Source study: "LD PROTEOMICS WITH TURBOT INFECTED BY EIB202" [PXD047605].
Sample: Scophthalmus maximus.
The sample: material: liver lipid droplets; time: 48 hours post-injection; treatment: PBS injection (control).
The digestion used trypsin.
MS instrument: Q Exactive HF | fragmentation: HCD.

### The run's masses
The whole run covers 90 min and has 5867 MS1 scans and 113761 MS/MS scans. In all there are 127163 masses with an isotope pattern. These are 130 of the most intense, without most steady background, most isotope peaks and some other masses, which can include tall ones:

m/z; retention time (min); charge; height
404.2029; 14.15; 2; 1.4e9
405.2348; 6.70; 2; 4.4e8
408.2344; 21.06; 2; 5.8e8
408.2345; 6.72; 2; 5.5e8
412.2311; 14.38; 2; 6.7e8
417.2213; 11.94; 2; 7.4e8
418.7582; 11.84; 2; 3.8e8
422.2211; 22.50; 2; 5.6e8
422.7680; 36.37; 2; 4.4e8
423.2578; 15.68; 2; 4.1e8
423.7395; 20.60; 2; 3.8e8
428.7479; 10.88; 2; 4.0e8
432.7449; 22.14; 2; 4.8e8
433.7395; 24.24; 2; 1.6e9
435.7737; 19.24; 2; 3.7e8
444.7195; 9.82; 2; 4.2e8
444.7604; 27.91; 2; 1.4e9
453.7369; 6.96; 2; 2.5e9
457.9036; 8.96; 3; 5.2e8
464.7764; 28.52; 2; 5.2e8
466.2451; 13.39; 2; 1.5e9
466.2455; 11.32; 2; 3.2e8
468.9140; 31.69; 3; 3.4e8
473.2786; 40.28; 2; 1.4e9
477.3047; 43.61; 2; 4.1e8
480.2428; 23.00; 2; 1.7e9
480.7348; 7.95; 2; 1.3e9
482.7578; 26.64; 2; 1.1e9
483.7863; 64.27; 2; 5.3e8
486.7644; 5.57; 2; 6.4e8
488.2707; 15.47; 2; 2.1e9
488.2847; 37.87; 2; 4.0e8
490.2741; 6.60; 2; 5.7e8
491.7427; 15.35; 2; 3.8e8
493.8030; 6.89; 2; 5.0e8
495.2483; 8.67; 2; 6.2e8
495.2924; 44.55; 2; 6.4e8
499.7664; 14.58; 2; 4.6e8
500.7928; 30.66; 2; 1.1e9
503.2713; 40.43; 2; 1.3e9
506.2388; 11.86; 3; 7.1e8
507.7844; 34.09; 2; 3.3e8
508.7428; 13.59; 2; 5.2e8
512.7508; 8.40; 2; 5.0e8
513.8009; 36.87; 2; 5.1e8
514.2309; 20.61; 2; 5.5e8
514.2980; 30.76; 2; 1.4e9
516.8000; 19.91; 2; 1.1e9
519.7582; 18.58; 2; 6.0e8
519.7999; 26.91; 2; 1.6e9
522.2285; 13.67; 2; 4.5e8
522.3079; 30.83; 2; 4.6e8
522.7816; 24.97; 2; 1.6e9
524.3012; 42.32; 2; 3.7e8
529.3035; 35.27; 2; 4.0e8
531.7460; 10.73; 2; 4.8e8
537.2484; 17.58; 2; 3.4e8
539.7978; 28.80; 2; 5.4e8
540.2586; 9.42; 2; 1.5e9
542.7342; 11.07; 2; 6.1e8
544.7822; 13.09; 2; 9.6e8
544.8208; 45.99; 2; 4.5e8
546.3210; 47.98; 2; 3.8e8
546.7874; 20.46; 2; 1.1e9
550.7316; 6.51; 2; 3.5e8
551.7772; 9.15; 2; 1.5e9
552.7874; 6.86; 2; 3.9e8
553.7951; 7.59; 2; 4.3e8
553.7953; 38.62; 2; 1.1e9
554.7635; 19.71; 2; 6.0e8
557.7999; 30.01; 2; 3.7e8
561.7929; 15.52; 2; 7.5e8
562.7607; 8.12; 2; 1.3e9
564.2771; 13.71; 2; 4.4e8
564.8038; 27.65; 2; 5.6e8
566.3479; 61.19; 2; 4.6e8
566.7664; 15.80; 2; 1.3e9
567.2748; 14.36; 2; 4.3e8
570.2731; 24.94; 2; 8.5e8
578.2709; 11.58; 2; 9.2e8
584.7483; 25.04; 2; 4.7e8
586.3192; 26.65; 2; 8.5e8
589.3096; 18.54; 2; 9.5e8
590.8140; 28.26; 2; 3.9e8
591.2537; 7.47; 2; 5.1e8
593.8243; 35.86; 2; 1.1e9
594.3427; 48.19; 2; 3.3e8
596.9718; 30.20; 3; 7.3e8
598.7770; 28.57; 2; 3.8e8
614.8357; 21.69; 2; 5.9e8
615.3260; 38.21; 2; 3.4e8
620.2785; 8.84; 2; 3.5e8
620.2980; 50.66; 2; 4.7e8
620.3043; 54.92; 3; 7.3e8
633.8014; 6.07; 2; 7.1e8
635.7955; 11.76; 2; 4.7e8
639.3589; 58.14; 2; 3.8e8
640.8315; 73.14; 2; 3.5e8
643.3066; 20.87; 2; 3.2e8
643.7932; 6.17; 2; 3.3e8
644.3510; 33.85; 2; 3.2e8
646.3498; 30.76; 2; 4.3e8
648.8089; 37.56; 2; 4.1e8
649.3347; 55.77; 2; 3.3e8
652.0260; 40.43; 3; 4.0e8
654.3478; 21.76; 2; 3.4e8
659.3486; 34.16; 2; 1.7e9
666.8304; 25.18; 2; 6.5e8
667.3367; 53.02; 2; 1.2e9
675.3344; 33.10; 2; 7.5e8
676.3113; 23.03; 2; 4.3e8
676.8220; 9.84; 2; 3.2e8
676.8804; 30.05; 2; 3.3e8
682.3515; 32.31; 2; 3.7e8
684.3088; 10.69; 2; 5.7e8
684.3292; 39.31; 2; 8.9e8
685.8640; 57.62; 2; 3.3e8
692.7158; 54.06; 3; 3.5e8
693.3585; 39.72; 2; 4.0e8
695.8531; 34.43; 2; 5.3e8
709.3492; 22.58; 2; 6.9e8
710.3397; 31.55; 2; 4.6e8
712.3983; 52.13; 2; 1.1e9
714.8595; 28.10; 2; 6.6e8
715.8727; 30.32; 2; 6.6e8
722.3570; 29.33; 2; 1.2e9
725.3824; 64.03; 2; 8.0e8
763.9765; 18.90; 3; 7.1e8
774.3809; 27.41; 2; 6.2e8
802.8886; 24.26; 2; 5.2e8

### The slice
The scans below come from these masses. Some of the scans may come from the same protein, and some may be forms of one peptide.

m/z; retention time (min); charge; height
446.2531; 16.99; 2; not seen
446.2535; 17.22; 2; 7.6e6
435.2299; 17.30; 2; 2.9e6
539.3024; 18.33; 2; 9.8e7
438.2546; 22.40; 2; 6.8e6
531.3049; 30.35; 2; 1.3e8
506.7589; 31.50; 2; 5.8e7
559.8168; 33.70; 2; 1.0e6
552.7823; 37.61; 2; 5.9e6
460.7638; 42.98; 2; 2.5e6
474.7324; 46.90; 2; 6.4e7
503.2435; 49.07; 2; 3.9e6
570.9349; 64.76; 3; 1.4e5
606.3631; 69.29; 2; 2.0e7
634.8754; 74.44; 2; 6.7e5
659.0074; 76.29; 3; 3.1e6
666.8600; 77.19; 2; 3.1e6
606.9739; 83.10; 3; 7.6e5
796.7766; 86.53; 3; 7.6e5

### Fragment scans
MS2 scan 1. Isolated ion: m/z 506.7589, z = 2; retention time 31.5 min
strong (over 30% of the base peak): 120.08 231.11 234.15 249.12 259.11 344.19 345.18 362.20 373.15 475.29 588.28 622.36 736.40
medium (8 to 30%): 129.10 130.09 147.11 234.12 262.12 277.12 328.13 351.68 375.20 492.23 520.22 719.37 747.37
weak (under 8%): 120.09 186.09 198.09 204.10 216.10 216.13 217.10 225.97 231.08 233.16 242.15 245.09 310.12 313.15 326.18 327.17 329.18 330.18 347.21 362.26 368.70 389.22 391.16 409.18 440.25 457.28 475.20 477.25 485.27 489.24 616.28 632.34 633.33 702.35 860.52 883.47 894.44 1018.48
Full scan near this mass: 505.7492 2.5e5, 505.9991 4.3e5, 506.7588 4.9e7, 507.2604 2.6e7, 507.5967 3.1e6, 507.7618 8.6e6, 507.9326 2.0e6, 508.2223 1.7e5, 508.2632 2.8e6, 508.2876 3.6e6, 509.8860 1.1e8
Top hit: EFNFIQSK [0.99]
Protein: Putative metalloreductase STEAP4 (SMAX5B_011760, A0A2U9AYC5)
Identified fragments: 120.08 -> imm F; 129.10 -> y1-H2O; 130.09 -> y1-NH3; 147.11 -> y1; 198.09 -> internal-QS-H2O; 216.10 -> internal-QS; 216.13 -> y2-H2O; 234.12 -> internal-FN-CO; 234.15 -> y2; 242.15 -> internal-IQ; 249.12 -> a2; 259.11 -> b2-H2O; 262.12 -> internal-FN; 277.12 -> b2; 329.18 -> internal-IQS; 344.19 -> y3-H2O; 345.18 -> y3-NH3; 362.20 -> y3; 368.70 -> y6^2; 373.15 -> b3-H2O; 375.20 -> internal-NFI; 389.22 -> internal-FIQ; 391.16 -> b3; 409.18 -> internal-FNF; 457.28 -> y4-H2O; 475.29 -> y4; 520.22 -> b4-H2O; 622.36 -> y5; 719.37 -> y6-NH3; 736.40 -> y6; 883.47 -> y7

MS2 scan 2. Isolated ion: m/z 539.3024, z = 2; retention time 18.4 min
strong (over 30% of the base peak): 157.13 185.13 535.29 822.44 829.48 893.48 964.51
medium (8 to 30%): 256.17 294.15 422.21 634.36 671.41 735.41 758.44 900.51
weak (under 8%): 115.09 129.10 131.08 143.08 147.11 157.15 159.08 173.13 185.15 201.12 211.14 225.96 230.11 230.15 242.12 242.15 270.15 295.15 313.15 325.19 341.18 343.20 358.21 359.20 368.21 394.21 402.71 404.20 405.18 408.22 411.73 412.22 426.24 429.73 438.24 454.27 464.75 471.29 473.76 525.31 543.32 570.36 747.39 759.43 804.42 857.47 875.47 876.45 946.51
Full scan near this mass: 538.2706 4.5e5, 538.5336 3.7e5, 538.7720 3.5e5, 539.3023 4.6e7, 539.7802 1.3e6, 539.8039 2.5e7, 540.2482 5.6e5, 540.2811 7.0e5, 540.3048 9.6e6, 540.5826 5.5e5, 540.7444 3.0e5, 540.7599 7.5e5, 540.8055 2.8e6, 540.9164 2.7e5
Top hit: IAASTVLQM(ox)K [0.99]
Protein: Putative metalloreductase STEAP4 (SMAX5B_011760, A0A2U9AYC5)
Identified fragments: 115.09 -> internal-AA-CO; 129.10 -> y1-H2O; 131.08 -> internal-AS-CO; 143.08 -> internal-AA; 147.11 -> y1; 157.13 -> a2; 159.08 -> internal-AS; 173.13 -> internal-TV-CO; 185.13 -> b2; 201.12 -> internal-TV; 230.11 -> internal-AAS; 230.15 -> y2-CH4SO; 256.17 -> b3; 294.15 -> y2; 325.19 -> b4-H2O; 343.20 -> b4; 358.21 -> y3-CH4SO; 368.21 -> y6^2; 404.20 -> y3-H2O; 405.18 -> y3-NH3; 411.73 -> y7^2; 422.21 -> y3; 438.24 -> y8-H2O^2; 471.29 -> y4-CH4SO; 473.76 -> y9-H2O^2; 525.31 -> b6-H2O; 535.29 -> y4; 543.32 -> b6; 570.36 -> y5-CH4SO; 634.36 -> y5; 671.41 -> y6-CH4SO; 735.41 -> y6; 758.44 -> y7-CH4SO; 822.44 -> y7; 829.48 -> y8-CH4SO; 875.47 -> y8-H2O; 876.45 -> y8-NH3; 893.48 -> y8; 900.51 -> y9-CH4SO; 946.51 -> y9-H2O; 964.51 -> y9

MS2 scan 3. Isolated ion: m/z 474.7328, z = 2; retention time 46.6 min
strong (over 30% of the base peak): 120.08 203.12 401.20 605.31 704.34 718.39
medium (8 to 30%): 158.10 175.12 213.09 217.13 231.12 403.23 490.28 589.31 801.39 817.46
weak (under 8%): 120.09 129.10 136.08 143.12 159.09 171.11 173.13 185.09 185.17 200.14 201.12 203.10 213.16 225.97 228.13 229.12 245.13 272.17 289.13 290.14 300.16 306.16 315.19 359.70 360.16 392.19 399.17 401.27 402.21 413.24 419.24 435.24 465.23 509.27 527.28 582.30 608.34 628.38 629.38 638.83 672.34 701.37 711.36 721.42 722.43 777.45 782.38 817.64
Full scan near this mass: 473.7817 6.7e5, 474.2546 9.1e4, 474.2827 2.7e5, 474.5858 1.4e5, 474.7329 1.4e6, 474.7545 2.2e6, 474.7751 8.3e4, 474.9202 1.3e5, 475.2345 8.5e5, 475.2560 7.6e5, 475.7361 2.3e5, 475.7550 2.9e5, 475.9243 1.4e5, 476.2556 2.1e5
Top hit: FPDWLDR [0.99]
Protein: Putative metalloreductase STEAP4 (SMAX5B_011760, A0A2U9AYC5)
Identified fragments: 120.08 -> imm F; 159.09 -> imm W; 175.12 -> y1; 217.13 -> a2; 245.13 -> b2; 290.14 -> y2; 360.16 -> b3; 392.19 -> y6-H2O^2; 399.17 -> internal-PDW; 401.20 -> y6^2; 403.23 -> y3; 589.31 -> y4; 704.34 -> y5; 801.39 -> y6
Probable co-eluting peptide: MVLDAIMR/2 at m/z 474.75, with 231.12 -> b2; 306.16 -> y2; 419.24 -> y3; 490.28 -> y4; 605.31 -> y5; 718.39 -> y6; 817.46 -> y7

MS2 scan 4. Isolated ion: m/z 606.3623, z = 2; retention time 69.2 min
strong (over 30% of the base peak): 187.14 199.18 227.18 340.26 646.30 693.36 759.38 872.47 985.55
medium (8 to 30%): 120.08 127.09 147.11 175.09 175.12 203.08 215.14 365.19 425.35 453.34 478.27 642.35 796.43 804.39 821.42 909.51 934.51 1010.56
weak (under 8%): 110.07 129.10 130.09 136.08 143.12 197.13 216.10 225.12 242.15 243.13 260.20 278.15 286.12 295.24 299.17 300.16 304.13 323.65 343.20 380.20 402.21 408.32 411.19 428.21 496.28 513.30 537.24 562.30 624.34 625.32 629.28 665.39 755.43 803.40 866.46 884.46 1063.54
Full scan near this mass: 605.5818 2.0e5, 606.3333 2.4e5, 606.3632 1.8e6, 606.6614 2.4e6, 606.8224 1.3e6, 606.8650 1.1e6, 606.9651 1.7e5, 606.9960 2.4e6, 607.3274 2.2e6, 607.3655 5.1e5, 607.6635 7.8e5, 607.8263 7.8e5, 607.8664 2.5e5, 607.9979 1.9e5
Top hit: LLLLLPC(cam)VDR [0.99]
Protein: Putative metalloreductase STEAP4 (SMAX5B_011760, A0A2U9AYC5)
Identified fragments: 175.12 -> y1; 199.18 -> a2; 227.18 -> b2; 323.65 -> y5^2; 340.26 -> b3; 380.20 -> y6^2; 425.35 -> a4; 453.34 -> b4; 629.28 -> y5-NH3; 646.30 -> y5; 759.38 -> y6; 872.47 -> y7; 985.55 -> y8
Probable co-eluting peptide: AMTLMEYLIK/2 at m/z 606.82, with 147.11 -> y1; 203.08 -> b2; 260.20 -> y2; 304.13 -> b3; 665.39 -> y5; 796.43 -> y6; 909.51 -> y7; 1010.56 -> y8

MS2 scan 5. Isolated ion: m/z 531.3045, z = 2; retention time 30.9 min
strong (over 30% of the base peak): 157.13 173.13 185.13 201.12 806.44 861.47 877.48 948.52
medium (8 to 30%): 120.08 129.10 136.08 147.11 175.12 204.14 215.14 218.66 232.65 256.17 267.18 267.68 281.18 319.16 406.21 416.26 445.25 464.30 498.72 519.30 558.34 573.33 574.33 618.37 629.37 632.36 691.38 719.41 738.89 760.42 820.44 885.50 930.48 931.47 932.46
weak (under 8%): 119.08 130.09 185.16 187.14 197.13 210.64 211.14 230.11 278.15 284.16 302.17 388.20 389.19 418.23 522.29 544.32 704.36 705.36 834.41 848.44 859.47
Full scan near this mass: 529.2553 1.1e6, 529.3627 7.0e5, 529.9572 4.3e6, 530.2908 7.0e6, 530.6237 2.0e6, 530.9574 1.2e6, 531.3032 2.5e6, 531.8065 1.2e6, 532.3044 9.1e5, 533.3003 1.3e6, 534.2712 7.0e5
Compared with scan 2, the neutral mass is about 16.00 Da lighter. The peaks in common include that scan's b2, b3 and y1. Moved by the same mass: that scan's y2 to 278.15, y3 to 406.21, y4 to 519.30, y5 to 618.37, y6 to 719.41.
Top hit: IAASTVLQMK [0.99]
Protein: Putative metalloreductase STEAP4 (SMAX5B_011760, A0A2U9AYC5)
Identified fragments: 129.10 -> y1-H2O; 130.09 -> y1-NH3; 147.11 -> y1; 157.13 -> a2; 173.13 -> internal-TV-CO; 185.13 -> b2; 201.12 -> internal-TV; 230.11 -> internal-AAS; 256.17 -> b3; 278.15 -> y2; 388.20 -> y3-H2O; 389.19 -> y3-NH3; 406.21 -> y3; 519.30 -> y4; 618.37 -> y5; 719.41 -> y6; 806.44 -> y7; 859.47 -> y8-H2O; 877.48 -> y8; 948.52 -> y9

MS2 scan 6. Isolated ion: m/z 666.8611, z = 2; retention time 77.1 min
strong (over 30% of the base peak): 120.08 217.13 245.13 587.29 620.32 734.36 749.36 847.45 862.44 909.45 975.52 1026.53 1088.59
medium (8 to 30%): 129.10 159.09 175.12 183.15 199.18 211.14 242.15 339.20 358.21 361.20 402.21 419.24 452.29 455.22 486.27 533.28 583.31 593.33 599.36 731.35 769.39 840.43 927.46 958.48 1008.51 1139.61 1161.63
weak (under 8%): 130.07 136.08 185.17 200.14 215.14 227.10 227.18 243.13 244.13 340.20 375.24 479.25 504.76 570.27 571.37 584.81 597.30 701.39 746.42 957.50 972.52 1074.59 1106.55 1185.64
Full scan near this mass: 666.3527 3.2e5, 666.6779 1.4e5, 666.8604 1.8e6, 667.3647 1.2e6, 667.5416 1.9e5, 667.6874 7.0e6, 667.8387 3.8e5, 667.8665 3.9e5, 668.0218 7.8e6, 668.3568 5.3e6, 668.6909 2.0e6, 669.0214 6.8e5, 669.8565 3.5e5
Top hit: FPLQLFPEWR [0.99]
Protein: Putative metalloreductase STEAP4 (SMAX5B_011760, A0A2U9AYC5)
Identified fragments: 120.08 -> imm F; 159.09 -> imm W; 175.12 -> y1; 183.15 -> internal-PL-CO; 211.14 -> internal-PL; 217.13 -> a2; 227.10 -> internal-PE; 242.15 -> internal-LQ; 245.13 -> b2; 339.20 -> internal-PLQ; 340.20 -> b3-H2O; 358.21 -> b3; 361.20 -> y2; 452.29 -> internal-PLQL; 479.25 -> y7-H2O^2; 486.27 -> b4; 584.81 -> y9-NH3^2; 587.29 -> y4; 593.33 -> y9^2; 599.36 -> b5; 734.36 -> y5; 746.42 -> b6; 847.45 -> y6; 957.50 -> y7-H2O; 958.48 -> y7-NH3; 972.52 -> b8; 1088.59 -> y8; 1185.64 -> y9

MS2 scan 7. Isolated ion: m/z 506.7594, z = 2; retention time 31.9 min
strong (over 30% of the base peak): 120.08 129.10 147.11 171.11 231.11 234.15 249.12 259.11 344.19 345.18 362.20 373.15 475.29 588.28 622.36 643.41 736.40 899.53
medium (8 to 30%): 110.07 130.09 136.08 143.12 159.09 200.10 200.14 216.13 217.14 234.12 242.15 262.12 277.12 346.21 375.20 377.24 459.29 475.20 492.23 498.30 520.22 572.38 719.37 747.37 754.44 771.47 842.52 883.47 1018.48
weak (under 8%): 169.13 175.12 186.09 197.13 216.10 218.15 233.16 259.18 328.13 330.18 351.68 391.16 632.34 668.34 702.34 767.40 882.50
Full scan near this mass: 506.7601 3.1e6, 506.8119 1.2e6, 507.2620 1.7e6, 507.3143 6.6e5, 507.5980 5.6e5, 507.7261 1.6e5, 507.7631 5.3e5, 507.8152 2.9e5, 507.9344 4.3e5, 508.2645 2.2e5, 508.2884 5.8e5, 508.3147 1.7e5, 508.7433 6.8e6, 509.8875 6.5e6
The same precursor as scan 1 and at about the same time. Shared peaks include that scan's b3, y1, y2, y3, y4, y5, y6 and y7.
Top hit: EFNFIQSK [0.99]
Protein: Putative metalloreductase STEAP4 (SMAX5B_011760, A0A2U9AYC5)
Identified fragments: 120.08 -> imm F; 129.10 -> y1-H2O; 130.09 -> y1-NH3; 147.11 -> y1; 216.10 -> internal-QS; 216.13 -> y2-H2O; 234.12 -> internal-FN-CO; 234.15 -> y2; 249.12 -> a2; 259.11 -> b2-H2O; 262.12 -> internal-FN; 277.12 -> b2; 344.19 -> y3-H2O; 345.18 -> y3-NH3; 362.20 -> y3; 373.15 -> b3-H2O; 375.20 -> internal-NFI; 391.16 -> b3; 475.29 -> y4; 520.22 -> b4-H2O; 622.36 -> y5; 719.37 -> y6-NH3; 736.40 -> y6; 883.47 -> y7
Probable co-eluting peptide: LGAQALLGAAK/2 at m/z 506.81, with 171.11 -> b2; 218.15 -> y2; 242.15 -> b3; 459.29 -> y5; 572.38 -> y6; 643.41 -> y7; 771.47 -> y8; 899.53 -> y10

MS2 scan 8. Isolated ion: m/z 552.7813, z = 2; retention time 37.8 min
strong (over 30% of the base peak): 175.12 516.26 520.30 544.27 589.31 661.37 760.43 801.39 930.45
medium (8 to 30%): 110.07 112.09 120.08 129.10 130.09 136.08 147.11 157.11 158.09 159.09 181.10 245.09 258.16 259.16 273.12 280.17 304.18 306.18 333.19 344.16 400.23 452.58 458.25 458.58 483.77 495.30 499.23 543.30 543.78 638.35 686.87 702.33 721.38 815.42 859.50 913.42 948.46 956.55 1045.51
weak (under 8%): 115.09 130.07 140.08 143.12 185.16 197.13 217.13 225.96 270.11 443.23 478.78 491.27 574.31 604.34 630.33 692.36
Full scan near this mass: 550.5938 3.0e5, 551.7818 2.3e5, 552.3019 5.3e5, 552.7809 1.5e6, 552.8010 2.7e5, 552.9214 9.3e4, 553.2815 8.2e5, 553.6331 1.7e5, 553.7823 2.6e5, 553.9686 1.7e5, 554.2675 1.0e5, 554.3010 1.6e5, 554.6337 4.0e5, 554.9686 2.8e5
Compared with scan 3, this peptide measures about 156.10 Da heavier. The peaks in common include scan 3's y1, y4 and y6. Shifted by that mass: scan 3's b3 to 516.26 (b4 here).
Top hit: RFPDWLDR [0.99]
Protein: Putative metalloreductase STEAP4 (SMAX5B_011760, A0A2U9AYC5)
Identified fragments: 112.09 -> imm R-NH3; 120.08 -> imm F; 157.11 -> y1-H2O; 158.09 -> y1-NH3; 159.09 -> imm W; 175.12 -> y1; 273.12 -> y2-NH3; 304.18 -> b2; 499.23 -> b4-NH3; 516.26 -> b4; 544.27 -> precursor-NH3^2; 589.31 -> y4; 702.33 -> b5; 801.39 -> y6; 815.42 -> b6; 913.42 -> b7-NH3; 930.45 -> b7; 948.46 -> y7

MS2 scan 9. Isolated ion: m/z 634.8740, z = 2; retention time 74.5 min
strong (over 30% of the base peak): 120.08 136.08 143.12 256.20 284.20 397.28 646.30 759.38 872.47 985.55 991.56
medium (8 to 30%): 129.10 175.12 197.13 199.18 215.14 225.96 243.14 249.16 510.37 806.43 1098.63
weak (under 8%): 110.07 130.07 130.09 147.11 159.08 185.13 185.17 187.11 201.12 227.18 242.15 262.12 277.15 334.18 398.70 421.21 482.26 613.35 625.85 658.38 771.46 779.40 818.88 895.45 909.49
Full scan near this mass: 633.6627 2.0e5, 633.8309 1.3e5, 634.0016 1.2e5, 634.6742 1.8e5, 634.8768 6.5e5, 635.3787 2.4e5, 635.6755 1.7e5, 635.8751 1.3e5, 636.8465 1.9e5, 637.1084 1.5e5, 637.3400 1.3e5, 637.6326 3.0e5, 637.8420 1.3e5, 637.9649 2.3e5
Compared with scan 4, this peptide measures about 57.02 Da heavier. Shared peaks include that scan's y1, y5, y6, y7 and y8. Shifted by that mass: scan 4's b2 to 284.20, b3 to 397.28, b4 to 510.37.
Top hit: (cam)-LLLLLPC(cam)VDR [0.80]
Protein: Putative metalloreductase STEAP4 (SMAX5B_011760, A0A2U9AYC5), if the peptide is right
Identified fragments: 143.12 -> a1; 175.12 -> y1; 256.20 -> a2; 284.20 -> b2; 397.28 -> b3; 510.37 -> b4; 646.30 -> y5; 759.38 -> y6; 872.47 -> y7; 985.55 -> y8; 1098.63 -> y9

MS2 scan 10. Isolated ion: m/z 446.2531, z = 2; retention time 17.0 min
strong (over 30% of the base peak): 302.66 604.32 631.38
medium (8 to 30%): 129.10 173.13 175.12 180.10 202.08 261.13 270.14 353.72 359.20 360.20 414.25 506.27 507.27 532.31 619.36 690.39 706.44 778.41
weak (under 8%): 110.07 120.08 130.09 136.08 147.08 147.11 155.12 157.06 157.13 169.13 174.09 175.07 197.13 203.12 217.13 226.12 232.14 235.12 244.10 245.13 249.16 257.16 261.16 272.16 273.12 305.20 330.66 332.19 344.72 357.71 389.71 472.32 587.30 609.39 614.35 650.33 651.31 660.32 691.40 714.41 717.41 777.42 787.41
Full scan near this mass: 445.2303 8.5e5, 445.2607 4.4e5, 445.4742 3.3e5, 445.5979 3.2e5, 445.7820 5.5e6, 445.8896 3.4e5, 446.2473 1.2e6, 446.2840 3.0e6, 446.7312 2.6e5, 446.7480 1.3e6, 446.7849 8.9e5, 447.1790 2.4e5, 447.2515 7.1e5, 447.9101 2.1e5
Top hit: IM(ox)VSLANK [0.99]
Protein: Putative metalloreductase STEAP4 (SMAX5B_011760, A0A2U9AYC5)
Identified fragments: 129.10 -> y1-H2O; 130.09 -> y1-NH3; 147.11 -> y1; 197.13 -> b2-CH4SO; 261.13 -> b2; 261.16 -> y2; 272.16 -> internal-SLA; 332.19 -> y3; 357.71 -> y7-CH4SO^2; 360.20 -> b3; 389.71 -> y7^2; 414.25 -> precursor-CH4SO^2; 532.31 -> y5; 614.35 -> y6-NH3; 631.38 -> y6; 714.41 -> y7-CH4SO; 778.41 -> y7
Probable co-eluting peptide: NSAIFPSR/2 at m/z 446.24, with 175.12 -> y1; 202.08 -> b2; 273.12 -> b3; 359.20 -> y3; 506.27 -> y4; 619.36 -> y5; 777.42 -> y7

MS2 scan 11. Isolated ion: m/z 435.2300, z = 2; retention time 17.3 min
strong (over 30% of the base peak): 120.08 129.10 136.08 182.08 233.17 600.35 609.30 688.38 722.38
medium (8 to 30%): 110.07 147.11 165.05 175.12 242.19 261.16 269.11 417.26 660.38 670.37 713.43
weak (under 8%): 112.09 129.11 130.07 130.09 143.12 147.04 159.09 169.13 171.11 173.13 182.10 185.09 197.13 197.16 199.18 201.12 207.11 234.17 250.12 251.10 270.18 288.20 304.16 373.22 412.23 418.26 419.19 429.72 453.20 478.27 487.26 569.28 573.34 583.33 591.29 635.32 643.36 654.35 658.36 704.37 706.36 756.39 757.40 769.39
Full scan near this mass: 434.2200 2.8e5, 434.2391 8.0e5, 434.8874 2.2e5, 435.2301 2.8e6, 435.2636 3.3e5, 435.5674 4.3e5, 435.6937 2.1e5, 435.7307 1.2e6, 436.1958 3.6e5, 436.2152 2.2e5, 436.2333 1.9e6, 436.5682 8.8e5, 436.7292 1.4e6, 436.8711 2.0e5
Top hit: FLRPSSY [0.98]
Protein: Putative metalloreductase STEAP4 (SMAX5B_011760, A0A2U9AYC5)
Identified fragments: 112.09 -> imm R-NH3; 120.08 -> imm F; 129.11 -> imm R; 136.08 -> imm Y; 182.08 -> y1; 185.09 -> internal-PS; 233.17 -> a2; 251.10 -> y2-H2O; 261.16 -> b2; 269.11 -> y2; 417.26 -> b3; 453.20 -> y4; 583.33 -> b5-H2O; 591.29 -> y5-H2O; 609.30 -> y5; 660.38 -> a6; 670.37 -> b6-H2O; 688.38 -> b6; 704.37 -> y6-H2O; 722.38 -> y6

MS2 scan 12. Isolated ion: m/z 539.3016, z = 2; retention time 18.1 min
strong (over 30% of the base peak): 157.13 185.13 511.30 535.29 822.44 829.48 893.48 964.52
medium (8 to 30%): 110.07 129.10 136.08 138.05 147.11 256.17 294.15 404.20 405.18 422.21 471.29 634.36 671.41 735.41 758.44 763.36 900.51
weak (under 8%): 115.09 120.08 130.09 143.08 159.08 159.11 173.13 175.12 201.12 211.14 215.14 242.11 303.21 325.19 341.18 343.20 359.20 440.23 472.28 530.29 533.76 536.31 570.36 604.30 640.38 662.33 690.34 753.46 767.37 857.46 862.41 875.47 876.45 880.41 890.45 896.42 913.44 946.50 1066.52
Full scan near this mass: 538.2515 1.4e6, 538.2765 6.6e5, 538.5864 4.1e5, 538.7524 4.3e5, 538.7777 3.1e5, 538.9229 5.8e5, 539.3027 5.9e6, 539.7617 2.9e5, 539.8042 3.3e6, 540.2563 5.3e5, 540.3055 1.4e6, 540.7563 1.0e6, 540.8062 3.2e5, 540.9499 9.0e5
The same precursor as scan 2 and at about the same time. Shared peaks include that scan's y2, y3, y4, y5, y6, y7, y8 and y9.
Top hit: IAASTVLQM(ox)K [0.99]
Protein: Putative metalloreductase STEAP4 (SMAX5B_011760, A0A2U9AYC5)
Identified fragments: 115.09 -> internal-AA-CO; 129.10 -> y1-H2O; 130.09 -> y1-NH3; 143.08 -> internal-AA; 147.11 -> y1; 157.13 -> a2; 159.08 -> internal-AS; 173.13 -> internal-TV-CO; 185.13 -> b2; 201.12 -> internal-TV; 256.17 -> b3; 294.15 -> y2; 325.19 -> b4-H2O; 343.20 -> b4; 359.20 -> y6-H2O^2; 404.20 -> y3-H2O; 405.18 -> y3-NH3; 422.21 -> y3; 471.29 -> y4-CH4SO; 530.29 -> precursor-H2O^2; 535.29 -> y4; 570.36 -> y5-CH4SO; 634.36 -> y5; 671.41 -> y6-CH4SO; 735.41 -> y6; 758.44 -> y7-CH4SO; 822.44 -> y7; 829.48 -> y8-CH4SO; 875.47 -> y8-H2O; 876.45 -> y8-NH3; 893.48 -> y8; 900.51 -> y9-CH4SO; 946.50 -> y9-H2O; 964.52 -> y9

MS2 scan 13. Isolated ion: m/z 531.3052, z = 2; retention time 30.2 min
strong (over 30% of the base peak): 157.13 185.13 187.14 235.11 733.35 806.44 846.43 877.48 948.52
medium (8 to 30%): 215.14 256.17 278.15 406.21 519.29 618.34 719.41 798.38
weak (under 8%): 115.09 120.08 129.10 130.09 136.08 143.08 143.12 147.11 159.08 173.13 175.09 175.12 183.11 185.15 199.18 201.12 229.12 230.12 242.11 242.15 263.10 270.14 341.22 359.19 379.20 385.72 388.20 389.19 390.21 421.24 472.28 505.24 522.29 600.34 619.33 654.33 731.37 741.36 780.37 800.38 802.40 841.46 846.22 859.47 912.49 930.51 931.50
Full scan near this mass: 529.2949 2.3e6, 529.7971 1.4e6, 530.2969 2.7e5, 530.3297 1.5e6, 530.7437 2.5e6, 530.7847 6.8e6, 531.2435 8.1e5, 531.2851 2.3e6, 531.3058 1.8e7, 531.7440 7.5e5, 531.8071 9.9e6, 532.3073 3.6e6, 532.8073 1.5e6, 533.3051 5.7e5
Same precursor as scan 5. Recurring here: that scan's y1, y2, y3, y4, y6, y7, y8 and y9.
Top hit: IAASTVLQMK [0.99]
Protein: Putative metalloreductase STEAP4 (SMAX5B_011760, A0A2U9AYC5)
Identified fragments: 115.09 -> internal-AA-CO; 129.10 -> y1-H2O; 130.09 -> y1-NH3; 143.08 -> internal-AA; 147.11 -> y1; 157.13 -> a2; 159.08 -> internal-AS; 173.13 -> internal-TV-CO; 183.11 -> internal-TV-H2O; 185.13 -> b2; 201.12 -> internal-TV; 242.15 -> internal-LQ; 256.17 -> b3; 278.15 -> y2; 359.19 -> internal-ASTV; 388.20 -> y3-H2O; 389.19 -> y3-NH3; 406.21 -> y3; 519.29 -> y4; 522.29 -> precursor-H2O^2; 719.41 -> y6; 806.44 -> y7; 859.47 -> y8-H2O; 877.48 -> y8; 930.51 -> y9-H2O; 931.50 -> y9-NH3; 948.52 -> y9
Probable co-eluting peptide: TLLDIDNTR/2 at m/z 530.79, with 175.12 -> y1; 215.14 -> b2; 390.21 -> y3; 505.24 -> y4; 733.35 -> y6; 846.43 -> y7

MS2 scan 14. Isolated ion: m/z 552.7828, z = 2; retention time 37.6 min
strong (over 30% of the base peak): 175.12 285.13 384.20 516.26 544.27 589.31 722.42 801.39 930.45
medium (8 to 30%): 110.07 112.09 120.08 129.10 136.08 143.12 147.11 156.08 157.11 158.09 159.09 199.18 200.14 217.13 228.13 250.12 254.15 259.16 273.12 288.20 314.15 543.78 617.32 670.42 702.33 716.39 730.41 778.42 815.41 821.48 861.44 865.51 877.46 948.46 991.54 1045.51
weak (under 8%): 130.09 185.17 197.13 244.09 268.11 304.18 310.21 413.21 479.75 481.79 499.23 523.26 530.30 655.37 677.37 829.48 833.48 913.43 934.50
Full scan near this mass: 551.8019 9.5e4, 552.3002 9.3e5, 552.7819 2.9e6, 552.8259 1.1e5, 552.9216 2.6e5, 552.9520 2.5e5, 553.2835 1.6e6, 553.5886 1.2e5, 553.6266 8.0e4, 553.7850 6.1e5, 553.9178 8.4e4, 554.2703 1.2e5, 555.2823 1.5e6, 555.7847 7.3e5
Same precursor as scan 8 and at about the same time. The peaks in common include that scan's b4, b5, b6, b7, y1, y4, y6 and y7.
Top hit: RFPDWLDR [0.99]
Protein: Putative metalloreductase STEAP4 (SMAX5B_011760, A0A2U9AYC5)
Identified fragments: 112.09 -> imm R-NH3; 120.08 -> imm F; 157.11 -> y1-H2O; 158.09 -> y1-NH3; 159.09 -> imm W; 175.12 -> y1; 250.12 -> b4-NH3^2; 273.12 -> y2-NH3; 304.18 -> b2; 384.20 -> b3-NH3; 499.23 -> b4-NH3; 516.26 -> b4; 543.78 -> precursor-H2O^2; 544.27 -> precursor-NH3^2; 589.31 -> y4; 702.33 -> b5; 801.39 -> y6; 815.41 -> b6; 913.43 -> b7-NH3; 930.45 -> b7; 948.46 -> y7

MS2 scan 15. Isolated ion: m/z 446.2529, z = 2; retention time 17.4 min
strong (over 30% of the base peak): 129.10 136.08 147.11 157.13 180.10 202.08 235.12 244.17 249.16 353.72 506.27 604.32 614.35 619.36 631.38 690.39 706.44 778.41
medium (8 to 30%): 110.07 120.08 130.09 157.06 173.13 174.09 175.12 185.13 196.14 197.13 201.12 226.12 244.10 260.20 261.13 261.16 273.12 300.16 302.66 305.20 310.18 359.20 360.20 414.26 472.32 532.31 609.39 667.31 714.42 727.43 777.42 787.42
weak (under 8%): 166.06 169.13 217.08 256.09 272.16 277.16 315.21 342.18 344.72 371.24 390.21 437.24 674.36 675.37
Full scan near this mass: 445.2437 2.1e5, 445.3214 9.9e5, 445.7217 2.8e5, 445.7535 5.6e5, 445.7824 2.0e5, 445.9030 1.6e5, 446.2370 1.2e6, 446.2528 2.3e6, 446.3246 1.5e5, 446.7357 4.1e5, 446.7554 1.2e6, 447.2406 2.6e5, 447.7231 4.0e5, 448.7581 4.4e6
The same precursor as scan 10 and at about the same time. The peaks in common include scan 10's b2, b3, y1, y2, y5, y6 and y7.
Top hit: IM(ox)VSLANK [0.98]
Protein: Putative metalloreductase STEAP4 (SMAX5B_011760, A0A2U9AYC5)
Identified fragments: 129.10 -> y1-H2O; 130.09 -> y1-NH3; 147.11 -> y1; 197.13 -> b2-CH4SO; 261.13 -> b2; 261.16 -> y2; 342.18 -> b3-H2O; 360.20 -> b3; 414.26 -> precursor-CH4SO^2; 437.24 -> precursor-H2O^2; 532.31 -> y5; 614.35 -> y6-NH3; 631.38 -> y6; 714.42 -> y7-CH4SO; 778.41 -> y7
Probable co-eluting peptide: NSAIFPSR/2 at m/z 446.24, with 175.12 -> y1; 202.08 -> b2; 273.12 -> b3; 359.20 -> y3; 506.27 -> y4; 619.36 -> y5; 690.39 -> y6

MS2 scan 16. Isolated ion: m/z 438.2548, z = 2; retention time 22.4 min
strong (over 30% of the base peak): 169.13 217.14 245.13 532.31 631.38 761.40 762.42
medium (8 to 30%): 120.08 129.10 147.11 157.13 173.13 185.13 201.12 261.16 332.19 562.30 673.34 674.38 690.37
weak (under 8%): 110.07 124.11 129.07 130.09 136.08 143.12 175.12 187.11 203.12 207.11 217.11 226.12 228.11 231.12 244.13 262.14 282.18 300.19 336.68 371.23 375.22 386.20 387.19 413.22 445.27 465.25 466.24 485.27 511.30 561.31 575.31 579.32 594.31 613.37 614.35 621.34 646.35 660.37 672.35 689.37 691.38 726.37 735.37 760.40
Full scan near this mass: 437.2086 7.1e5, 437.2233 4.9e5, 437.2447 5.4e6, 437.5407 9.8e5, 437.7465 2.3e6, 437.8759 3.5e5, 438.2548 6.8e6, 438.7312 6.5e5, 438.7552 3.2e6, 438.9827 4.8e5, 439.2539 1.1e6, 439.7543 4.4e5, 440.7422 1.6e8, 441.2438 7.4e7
Against scan 15, this peptide measures about 16.00 Da lighter. Recurring here: that scan's y1, y2, y5 and y6. Moved by the same mass: that scan's b2 to 245.13, y7 to 762.42.
Top hit: IMVSLANK [0.99]
Protein: Putative metalloreductase STEAP4 (SMAX5B_011760, A0A2U9AYC5)
Identified fragments: 129.10 -> y1-H2O; 130.09 -> y1-NH3; 147.11 -> y1; 157.13 -> internal-LA-CO; 173.13 -> internal-SL-CO; 185.13 -> internal-LA; 187.11 -> internal-VS; 201.12 -> internal-SL; 203.12 -> internal-MV-CO; 217.14 -> a2; 231.12 -> internal-MV; 244.13 -> y2-NH3; 245.13 -> b2; 261.16 -> y2; 282.18 -> internal-VSL-H2O; 300.19 -> internal-VSL; 332.19 -> y3; 371.23 -> internal-VSLA; 413.22 -> b4-H2O; 445.27 -> y4; 532.31 -> y5; 613.37 -> y6-H2O; 614.35 -> y6-NH3; 631.38 -> y6; 762.42 -> y7

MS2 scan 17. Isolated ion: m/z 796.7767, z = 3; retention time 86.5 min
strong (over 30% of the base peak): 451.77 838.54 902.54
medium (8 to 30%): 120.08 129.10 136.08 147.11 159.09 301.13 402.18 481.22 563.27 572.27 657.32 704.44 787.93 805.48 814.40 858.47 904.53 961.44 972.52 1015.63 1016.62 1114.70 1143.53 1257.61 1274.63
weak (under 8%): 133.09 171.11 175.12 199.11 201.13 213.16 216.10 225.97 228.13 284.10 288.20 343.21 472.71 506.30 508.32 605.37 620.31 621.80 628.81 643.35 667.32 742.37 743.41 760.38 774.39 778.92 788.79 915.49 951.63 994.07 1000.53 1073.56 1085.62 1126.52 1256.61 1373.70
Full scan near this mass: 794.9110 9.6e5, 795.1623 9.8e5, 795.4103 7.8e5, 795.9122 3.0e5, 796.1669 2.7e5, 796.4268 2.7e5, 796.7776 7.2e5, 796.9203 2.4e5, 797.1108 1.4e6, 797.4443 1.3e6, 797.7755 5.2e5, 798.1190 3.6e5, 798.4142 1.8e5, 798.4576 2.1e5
Top hit: WNTPPAFM(ox)LSLVLPTVVM(ox)VLK [0.99]
Protein: Putative metalloreductase STEAP4 (SMAX5B_011760, A0A2U9AYC5)
Identified fragments: 120.08 -> imm F; 129.10 -> y1-H2O; 147.11 -> y1; 159.09 -> imm W; 171.11 -> internal-TP-CO; 199.11 -> internal-TP; 201.13 -> internal-LS; 213.16 -> internal-LV; 216.10 -> internal-NT; 284.10 -> b2-NH3; 301.13 -> b2; 402.18 -> b3; 451.77 -> y8^2; 481.22 -> b4-H2O; 506.30 -> y4; 508.32 -> y9^2; 605.37 -> y5; 643.35 -> internal-PTVVM(ox)V; 667.32 -> b6; 704.44 -> y6; 805.48 -> y7; 814.40 -> b7; 838.54 -> y8-CH4SO; 902.54 -> y8; 951.63 -> y9-CH4SO; 961.44 -> b8; 994.07 -> y18^2; 1015.63 -> y9; 1114.70 -> y10; 1143.53 -> b10-H2O; 1256.61 -> b11-H2O; 1257.61 -> b11-NH3; 1274.63 -> b11; 1373.70 -> b12

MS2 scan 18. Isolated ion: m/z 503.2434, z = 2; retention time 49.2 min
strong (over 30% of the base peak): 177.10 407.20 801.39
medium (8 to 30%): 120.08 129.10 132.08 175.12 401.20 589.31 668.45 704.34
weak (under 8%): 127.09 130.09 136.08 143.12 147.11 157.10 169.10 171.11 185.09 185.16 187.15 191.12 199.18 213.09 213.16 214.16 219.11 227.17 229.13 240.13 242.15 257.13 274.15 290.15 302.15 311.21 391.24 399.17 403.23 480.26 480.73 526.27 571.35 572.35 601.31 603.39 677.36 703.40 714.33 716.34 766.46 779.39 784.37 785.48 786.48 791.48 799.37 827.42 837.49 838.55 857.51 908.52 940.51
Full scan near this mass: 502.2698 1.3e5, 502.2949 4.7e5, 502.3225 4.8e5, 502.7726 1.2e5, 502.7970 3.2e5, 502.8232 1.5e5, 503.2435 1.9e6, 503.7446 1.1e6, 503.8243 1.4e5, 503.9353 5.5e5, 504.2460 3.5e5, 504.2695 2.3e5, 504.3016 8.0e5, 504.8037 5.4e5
Against scan 3, the neutral mass is about 57.02 Da heavier. The peaks in common include that scan's y1, y2, y3, y4, y5, y6 and y6^2. Moved by the same mass: scan 3's b2 to 302.15.
Top hit: (cam)-FPDWLDR [0.85]
Protein: Putative metalloreductase STEAP4 (SMAX5B_011760, A0A2U9AYC5)
Identified fragments: 120.08 -> imm F; 175.12 -> y1; 177.10 -> a1; 185.09 -> internal-PD-CO; 213.09 -> internal-PD; 274.15 -> a2; 290.15 -> y2; 302.15 -> b2; 399.17 -> b3-H2O; 401.20 -> y6^2; 403.23 -> y3; 589.31 -> y4; 704.34 -> y5; 716.34 -> b5; 784.37 -> y6-NH3; 801.39 -> y6

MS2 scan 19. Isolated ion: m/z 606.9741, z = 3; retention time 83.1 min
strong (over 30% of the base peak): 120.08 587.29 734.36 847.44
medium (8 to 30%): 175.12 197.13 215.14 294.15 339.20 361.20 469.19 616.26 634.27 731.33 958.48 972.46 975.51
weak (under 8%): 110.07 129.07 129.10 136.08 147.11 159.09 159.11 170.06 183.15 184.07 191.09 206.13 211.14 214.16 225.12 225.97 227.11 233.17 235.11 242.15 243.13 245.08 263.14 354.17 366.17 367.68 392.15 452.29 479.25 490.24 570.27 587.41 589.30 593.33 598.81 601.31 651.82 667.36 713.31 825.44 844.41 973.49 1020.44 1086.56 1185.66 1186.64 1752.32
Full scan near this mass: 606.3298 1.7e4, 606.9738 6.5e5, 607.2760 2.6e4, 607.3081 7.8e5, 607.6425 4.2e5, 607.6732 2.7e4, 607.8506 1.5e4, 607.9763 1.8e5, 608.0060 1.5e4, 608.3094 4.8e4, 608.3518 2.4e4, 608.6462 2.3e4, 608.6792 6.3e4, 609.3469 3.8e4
Compared with scan 6, the neutral mass is about 486.19 Da heavier. Shared peaks include scan 6's y1, y2, y4, y5, y6 and y9^2. Shifted by that mass: that scan's b2 to 731.33 (b6 here), b3 to 844.41 (b7 here), b4 to 972.46 (b8 here).
Top hit: ELEDFPLQLFPEWR [0.99]
Protein: Putative metalloreductase STEAP4 (SMAX5B_011760, A0A2U9AYC5)
Identified fragments: 120.08 -> imm F; 159.09 -> imm W; 175.12 -> y1; 183.15 -> internal-PL-CO; 211.14 -> internal-PL; 214.16 -> internal-LQ-CO; 215.14 -> a2; 225.12 -> b2-H2O; 242.15 -> internal-LQ; 243.13 -> b2; 245.08 -> internal-ED; 294.15 -> y4^2; 339.20 -> internal-PLQ; 354.17 -> b3-H2O; 361.20 -> y2; 367.68 -> y5^2; 392.15 -> internal-EDF; 452.29 -> internal-PLQL; 469.19 -> b4-H2O; 479.25 -> y7-H2O^2; 490.24 -> y3; 570.27 -> y4-NH3; 587.29 -> y4; 593.33 -> y9^2; 601.31 -> precursor-NH3^3; 616.26 -> b5-H2O; 634.27 -> b5; 713.31 -> b6-H2O; 731.33 -> b6; 734.36 -> y5; 844.41 -> b7; 847.44 -> y6; 958.48 -> y7-NH3; 972.46 -> b8; 975.51 -> y7

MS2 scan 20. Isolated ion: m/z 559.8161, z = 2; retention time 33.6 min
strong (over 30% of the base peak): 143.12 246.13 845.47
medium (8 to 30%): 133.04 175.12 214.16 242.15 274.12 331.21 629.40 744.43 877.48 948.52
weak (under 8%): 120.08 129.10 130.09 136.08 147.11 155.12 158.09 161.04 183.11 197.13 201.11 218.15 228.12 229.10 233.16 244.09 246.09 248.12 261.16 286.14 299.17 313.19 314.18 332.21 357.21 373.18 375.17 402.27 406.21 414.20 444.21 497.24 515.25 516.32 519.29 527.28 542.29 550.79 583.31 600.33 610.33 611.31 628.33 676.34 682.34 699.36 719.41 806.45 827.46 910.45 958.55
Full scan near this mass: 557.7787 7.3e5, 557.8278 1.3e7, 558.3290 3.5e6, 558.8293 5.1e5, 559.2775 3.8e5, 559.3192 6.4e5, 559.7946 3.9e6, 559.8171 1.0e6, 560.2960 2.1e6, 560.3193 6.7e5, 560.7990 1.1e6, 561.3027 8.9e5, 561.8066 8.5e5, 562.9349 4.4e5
Compared with scan 13, this peptide measures about 57.02 Da heavier. Shared peaks include that scan's y1, y3, y4, y6, y7, y8 and y9. Moved by the same mass: that scan's b2 to 242.15, b3 to 313.19.
Top hit: (cam)-IAASTVLQMK [0.90]
Protein: Putative metalloreductase STEAP4 (SMAX5B_011760, A0A2U9AYC5)
Identified fragments: 129.10 -> y1-H2O; 130.09 -> y1-NH3; 143.12 -> a1; 147.11 -> y1; 214.16 -> a2; 242.15 -> b2; 313.19 -> b3; 406.21 -> y3; 519.29 -> y4; 600.33 -> b6; 719.41 -> y6; 806.45 -> y7; 877.48 -> y8; 948.52 -> y9

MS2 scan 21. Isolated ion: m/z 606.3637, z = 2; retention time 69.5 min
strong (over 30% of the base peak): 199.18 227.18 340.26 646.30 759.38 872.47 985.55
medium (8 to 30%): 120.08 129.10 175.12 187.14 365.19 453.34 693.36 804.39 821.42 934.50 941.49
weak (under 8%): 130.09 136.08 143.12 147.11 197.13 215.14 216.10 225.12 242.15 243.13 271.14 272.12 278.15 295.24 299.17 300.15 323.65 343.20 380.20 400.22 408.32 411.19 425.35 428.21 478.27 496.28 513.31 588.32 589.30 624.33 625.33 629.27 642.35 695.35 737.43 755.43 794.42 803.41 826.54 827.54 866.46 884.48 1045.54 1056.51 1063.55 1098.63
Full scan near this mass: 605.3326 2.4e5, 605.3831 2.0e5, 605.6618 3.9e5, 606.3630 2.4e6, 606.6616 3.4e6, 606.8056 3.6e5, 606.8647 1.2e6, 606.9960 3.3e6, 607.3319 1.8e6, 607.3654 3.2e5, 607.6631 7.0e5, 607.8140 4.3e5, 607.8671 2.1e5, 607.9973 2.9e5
Same precursor as scan 4 and at about the same time. The peaks in common include scan 4's b4, y1, y5, y5^2, y6, y6^2, y7 and y8.
Top hit: LLLLLPC(cam)VDR [0.99]
Protein: Putative metalloreductase STEAP4 (SMAX5B_011760, A0A2U9AYC5)
Identified fragments: 175.12 -> y1; 199.18 -> a2; 227.18 -> b2; 323.65 -> y5^2; 340.26 -> b3; 380.20 -> y6^2; 425.35 -> a4; 453.34 -> b4; 629.27 -> y5-NH3; 646.30 -> y5; 759.38 -> y6; 872.47 -> y7; 985.55 -> y8; 1098.63 -> y9

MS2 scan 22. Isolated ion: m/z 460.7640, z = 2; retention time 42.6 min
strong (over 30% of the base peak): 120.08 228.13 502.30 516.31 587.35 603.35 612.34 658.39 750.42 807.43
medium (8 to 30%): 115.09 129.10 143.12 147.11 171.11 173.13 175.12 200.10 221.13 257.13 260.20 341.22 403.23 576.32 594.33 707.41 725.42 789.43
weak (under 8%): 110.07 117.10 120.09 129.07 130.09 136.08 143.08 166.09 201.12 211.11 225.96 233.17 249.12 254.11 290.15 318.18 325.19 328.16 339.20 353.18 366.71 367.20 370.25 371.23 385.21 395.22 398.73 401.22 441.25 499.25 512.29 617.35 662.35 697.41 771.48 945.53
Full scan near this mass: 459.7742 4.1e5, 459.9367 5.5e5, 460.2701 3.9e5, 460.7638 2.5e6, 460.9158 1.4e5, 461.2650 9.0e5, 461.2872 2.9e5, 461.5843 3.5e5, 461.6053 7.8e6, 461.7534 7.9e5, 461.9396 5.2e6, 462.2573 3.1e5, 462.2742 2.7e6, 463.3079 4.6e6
Top hit: LGFTVLDR [0.99]
Protein: Putative metalloreductase STEAP4 (SMAX5B_011760, A0A2U9AYC5)
Identified fragments: 120.08 -> imm F; 143.12 -> a2; 171.11 -> b2; 173.13 -> internal-TV-CO; 175.12 -> y1; 201.12 -> internal-TV; 221.13 -> internal-FT-CO; 249.12 -> internal-FT; 290.15 -> y2; 318.18 -> b3; 366.71 -> y6-H2O^2; 367.20 -> y6-NH3^2; 395.22 -> y7-H2O^2; 401.22 -> b4-H2O; 403.23 -> y3; 502.30 -> y4; 603.35 -> y5; 750.42 -> y6; 789.43 -> y7-H2O; 807.43 -> y7
Probable co-eluting peptide: VQLPSSLAAGAQLK/3 at m/z 461.61, with 147.11 -> y1; 228.13 -> b2; 260.20 -> y2; 341.22 -> b3; 516.31 -> y5; 587.35 -> y6; 612.34 -> b6; 658.39 -> y7; 725.42 -> b7; 771.48 -> y8; 945.53 -> y10

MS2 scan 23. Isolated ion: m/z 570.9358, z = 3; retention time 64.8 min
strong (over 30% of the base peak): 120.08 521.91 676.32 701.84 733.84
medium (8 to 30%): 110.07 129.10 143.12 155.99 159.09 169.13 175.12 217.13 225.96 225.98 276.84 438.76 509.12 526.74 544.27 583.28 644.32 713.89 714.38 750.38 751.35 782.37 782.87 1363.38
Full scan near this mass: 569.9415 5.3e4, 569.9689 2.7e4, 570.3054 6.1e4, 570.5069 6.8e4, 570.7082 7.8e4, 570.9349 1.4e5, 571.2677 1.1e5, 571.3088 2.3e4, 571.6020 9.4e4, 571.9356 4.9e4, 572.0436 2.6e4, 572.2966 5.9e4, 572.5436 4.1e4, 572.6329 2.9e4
Top hit: FPDWLDRWM(ox)LC(cam)R [0.95]
Protein: Putative metalloreductase STEAP4 (SMAX5B_011760, A0A2U9AYC5)
Identified fragments: 120.08 -> imm F; 159.09 -> imm W; 175.12 -> y1; 217.13 -> a2; 521.91 -> y11^3; 526.74 -> y7^2; 583.28 -> y8^2; 644.32 -> y9-CH4SO^2; 676.32 -> y9^2; 701.84 -> y10-CH4SO^2; 733.84 -> y10^2; 782.37 -> y11^2; 782.87 -> y11^2 iso1

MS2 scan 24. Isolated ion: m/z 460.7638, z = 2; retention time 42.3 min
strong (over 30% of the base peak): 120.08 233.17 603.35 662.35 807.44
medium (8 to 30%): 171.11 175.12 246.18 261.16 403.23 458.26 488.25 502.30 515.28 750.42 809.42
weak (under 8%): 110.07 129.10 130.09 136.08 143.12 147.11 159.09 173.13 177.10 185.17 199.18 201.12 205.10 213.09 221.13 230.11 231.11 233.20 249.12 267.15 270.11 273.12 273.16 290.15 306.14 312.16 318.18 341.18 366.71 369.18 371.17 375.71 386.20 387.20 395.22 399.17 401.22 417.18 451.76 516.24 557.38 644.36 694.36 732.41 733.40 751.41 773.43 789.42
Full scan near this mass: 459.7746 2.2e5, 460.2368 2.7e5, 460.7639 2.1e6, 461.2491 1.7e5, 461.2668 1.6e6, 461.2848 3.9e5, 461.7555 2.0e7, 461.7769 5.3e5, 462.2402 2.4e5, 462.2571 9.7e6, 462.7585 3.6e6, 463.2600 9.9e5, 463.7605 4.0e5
The same precursor as scan 22 and at about the same time. Recurring here: that scan's b3, y1, y2, y3, y4, y5, y6 and y7.
Top hit: LGFTVLDR [0.99]
Protein: Putative metalloreductase STEAP4 (SMAX5B_011760, A0A2U9AYC5)
Identified fragments: 120.08 -> imm F; 143.12 -> a2; 171.11 -> b2; 173.13 -> internal-TV-CO; 175.12 -> y1; 177.10 -> internal-GF-CO; 201.12 -> internal-TV; 205.10 -> internal-GF; 221.13 -> internal-FT-CO; 231.11 -> internal-FT-H2O; 249.12 -> internal-FT; 273.12 -> y2-NH3; 290.15 -> y2; 306.14 -> internal-GFT; 318.18 -> b3; 366.71 -> y6-H2O^2; 375.71 -> y6^2; 386.20 -> y3-NH3; 395.22 -> y7-H2O^2; 401.22 -> b4-H2O; 403.23 -> y3; 451.76 -> precursor-H2O^2; 502.30 -> y4; 603.35 -> y5; 750.42 -> y6; 789.42 -> y7-H2O; 807.44 -> y7
Probable co-eluting peptide: LFFGPDVK/2 at m/z 461.75, with 147.11 -> y1; 246.18 -> y2; 261.16 -> b2; 458.26 -> y4; 515.28 -> y5; 662.35 -> y6; 809.42 -> y7

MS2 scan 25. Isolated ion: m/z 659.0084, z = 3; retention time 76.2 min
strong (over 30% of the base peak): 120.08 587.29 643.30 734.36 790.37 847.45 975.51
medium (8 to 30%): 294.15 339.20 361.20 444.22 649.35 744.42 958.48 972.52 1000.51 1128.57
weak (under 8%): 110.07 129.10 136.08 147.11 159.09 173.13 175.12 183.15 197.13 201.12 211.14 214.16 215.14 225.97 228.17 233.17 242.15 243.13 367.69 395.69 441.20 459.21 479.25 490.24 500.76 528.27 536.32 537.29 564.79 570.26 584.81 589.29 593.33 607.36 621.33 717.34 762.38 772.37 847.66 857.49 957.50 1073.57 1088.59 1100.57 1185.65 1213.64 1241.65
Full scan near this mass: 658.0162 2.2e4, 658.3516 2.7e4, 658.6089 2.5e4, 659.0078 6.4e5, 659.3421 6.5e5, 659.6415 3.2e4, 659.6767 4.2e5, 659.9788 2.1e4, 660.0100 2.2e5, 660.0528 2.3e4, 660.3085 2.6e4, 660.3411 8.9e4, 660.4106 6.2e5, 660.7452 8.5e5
Against scan 19, the neutral mass is about 156.10 Da heavier. The peaks in common include that scan's y3, y4, y4^2, y5, y5^2, y6, y7 and y9^2. Moved by the same mass: scan 19's b5 to 790.37 (b6 here), b7 to 1000.51 (b8 here), b8 to 1128.57 (b9 here).
Top hit: RELEDFPLQLFPEWR [0.99]
Protein: Putative metalloreductase STEAP4 (SMAX5B_011760, A0A2U9AYC5)
Identified fragments: 120.08 -> imm F; 159.09 -> imm W; 175.12 -> y1; 183.15 -> internal-PL-CO; 211.14 -> internal-PL; 214.16 -> internal-LQ-CO; 215.14 -> internal-EL-CO; 242.15 -> internal-LQ; 243.13 -> internal-EL; 294.15 -> y4^2; 339.20 -> internal-PLQ; 361.20 -> y2; 367.69 -> y5^2; 395.69 -> b6^2; 444.22 -> b7^2; 479.25 -> y7-H2O^2; 490.24 -> y3; 500.76 -> b8^2; 528.27 -> b4; 564.79 -> b9^2; 570.26 -> y4-NH3; 584.81 -> y9-NH3^2; 587.29 -> y4; 593.33 -> y9^2; 621.33 -> b10^2; 643.30 -> b5; 717.34 -> y5-NH3; 734.36 -> y5; 762.38 -> a6; 772.37 -> b6-H2O; 790.37 -> b6; 847.45 -> y6; 957.50 -> y7-H2O; 958.48 -> y7-NH3; 972.52 -> a8; 975.51 -> y7; 1000.51 -> b8; 1088.59 -> y8; 1100.57 -> a9; 1128.57 -> b9; 1185.65 -> y9; 1241.65 -> b10

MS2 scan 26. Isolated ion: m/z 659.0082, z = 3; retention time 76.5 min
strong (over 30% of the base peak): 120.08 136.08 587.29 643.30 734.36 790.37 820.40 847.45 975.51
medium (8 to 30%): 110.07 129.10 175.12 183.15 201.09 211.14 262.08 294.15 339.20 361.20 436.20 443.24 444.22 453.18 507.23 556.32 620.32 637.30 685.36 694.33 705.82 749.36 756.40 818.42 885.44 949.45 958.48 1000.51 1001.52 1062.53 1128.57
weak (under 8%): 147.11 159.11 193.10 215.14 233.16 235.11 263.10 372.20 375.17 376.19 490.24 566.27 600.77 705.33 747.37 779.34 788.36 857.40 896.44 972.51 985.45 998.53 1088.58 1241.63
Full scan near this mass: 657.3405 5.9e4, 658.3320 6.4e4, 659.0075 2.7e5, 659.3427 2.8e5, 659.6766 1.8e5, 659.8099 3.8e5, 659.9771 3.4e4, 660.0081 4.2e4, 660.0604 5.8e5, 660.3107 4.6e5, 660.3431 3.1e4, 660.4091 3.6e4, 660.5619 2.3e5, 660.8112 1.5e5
Same precursor as scan 25 and at about the same time. The peaks in common include that scan's y2, y3, y4, y4^2, y5, y6, y7 and y8.
Top hit: RELEDFPLQLFPEWR [0.99]
Protein: Putative metalloreductase STEAP4 (SMAX5B_011760, A0A2U9AYC5)
Identified fragments: 120.08 -> imm F; 175.12 -> y1; 183.15 -> internal-PL-CO; 211.14 -> internal-PL; 235.11 -> internal-DF-CO; 263.10 -> internal-DF; 294.15 -> y4^2; 339.20 -> internal-PLQ; 361.20 -> y2; 444.22 -> b7^2; 490.24 -> y3; 587.29 -> y4; 643.30 -> b5; 734.36 -> y5; 790.37 -> b6; 847.45 -> y6; 958.48 -> y7-NH3; 972.51 -> a8; 975.51 -> y7; 1000.51 -> b8; 1088.58 -> y8; 1128.57 -> b9; 1241.63 -> b10

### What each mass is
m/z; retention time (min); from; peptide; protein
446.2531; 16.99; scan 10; IM(ox)VSLANK; Putative metalloreductase STEAP4 (A0A2U9AYC5)
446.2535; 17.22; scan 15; IM(ox)VSLANK; Putative metalloreductase STEAP4 (A0A2U9AYC5)
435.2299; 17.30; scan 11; FLRPSSY; Putative metalloreductase STEAP4 (A0A2U9AYC5)
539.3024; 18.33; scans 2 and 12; IAASTVLQM(ox)K; Putative metalloreductase STEAP4 (A0A2U9AYC5)
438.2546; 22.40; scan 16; IMVSLANK; Putative metalloreductase STEAP4 (A0A2U9AYC5)
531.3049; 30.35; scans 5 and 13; IAASTVLQMK; Putative metalloreductase STEAP4 (A0A2U9AYC5)
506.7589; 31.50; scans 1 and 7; EFNFIQSK; Putative metalloreductase STEAP4 (A0A2U9AYC5)
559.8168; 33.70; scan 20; (cam)-IAASTVLQMK; Putative metalloreductase STEAP4 (A0A2U9AYC5)
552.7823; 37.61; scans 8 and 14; RFPDWLDR; Putative metalloreductase STEAP4 (A0A2U9AYC5)
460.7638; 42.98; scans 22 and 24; LGFTVLDR; Putative metalloreductase STEAP4 (A0A2U9AYC5)
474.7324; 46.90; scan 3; FPDWLDR; Putative metalloreductase STEAP4 (A0A2U9AYC5)
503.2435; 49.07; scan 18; (cam)-FPDWLDR; Putative metalloreductase STEAP4 (A0A2U9AYC5)
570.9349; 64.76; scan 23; FPDWLDRWM(ox)LC(cam)R; Putative metalloreductase STEAP4 (A0A2U9AYC5)
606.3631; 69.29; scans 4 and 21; LLLLLPC(cam)VDR; Putative metalloreductase STEAP4 (A0A2U9AYC5)
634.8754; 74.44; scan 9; (cam)-LLLLLPC(cam)VDR (uncertain); Putative metalloreductase STEAP4 (A0A2U9AYC5), if the peptide is right
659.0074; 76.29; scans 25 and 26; RELEDFPLQLFPEWR; Putative metalloreductase STEAP4 (A0A2U9AYC5)
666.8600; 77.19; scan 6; FPLQLFPEWR; Putative metalloreductase STEAP4 (A0A2U9AYC5)
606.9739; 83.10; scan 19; ELEDFPLQLFPEWR; Putative metalloreductase STEAP4 (A0A2U9AYC5)
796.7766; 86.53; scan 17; WNTPPAFM(ox)LSLVLPTVVM(ox)VLK; Putative metalloreductase STEAP4 (A0A2U9AYC5)

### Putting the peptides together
- Scans 1, 2, 3, 4, 5, 6, 7, 8, 10, 11, 12, 13, 14, 15, 16, 17, 18, 19, 20, 21, 22, 23, 24, 25 and 26: 13 peptides of Putative metalloreductase STEAP4 (SMAX5B_011760, A0A2U9AYC5). These scans cover residues 201-208, 215-229, 266-273, 306-318, 349-358, 406-413, 434-440 and 442-472 of its 496 residues. Scan 9 may belong here too.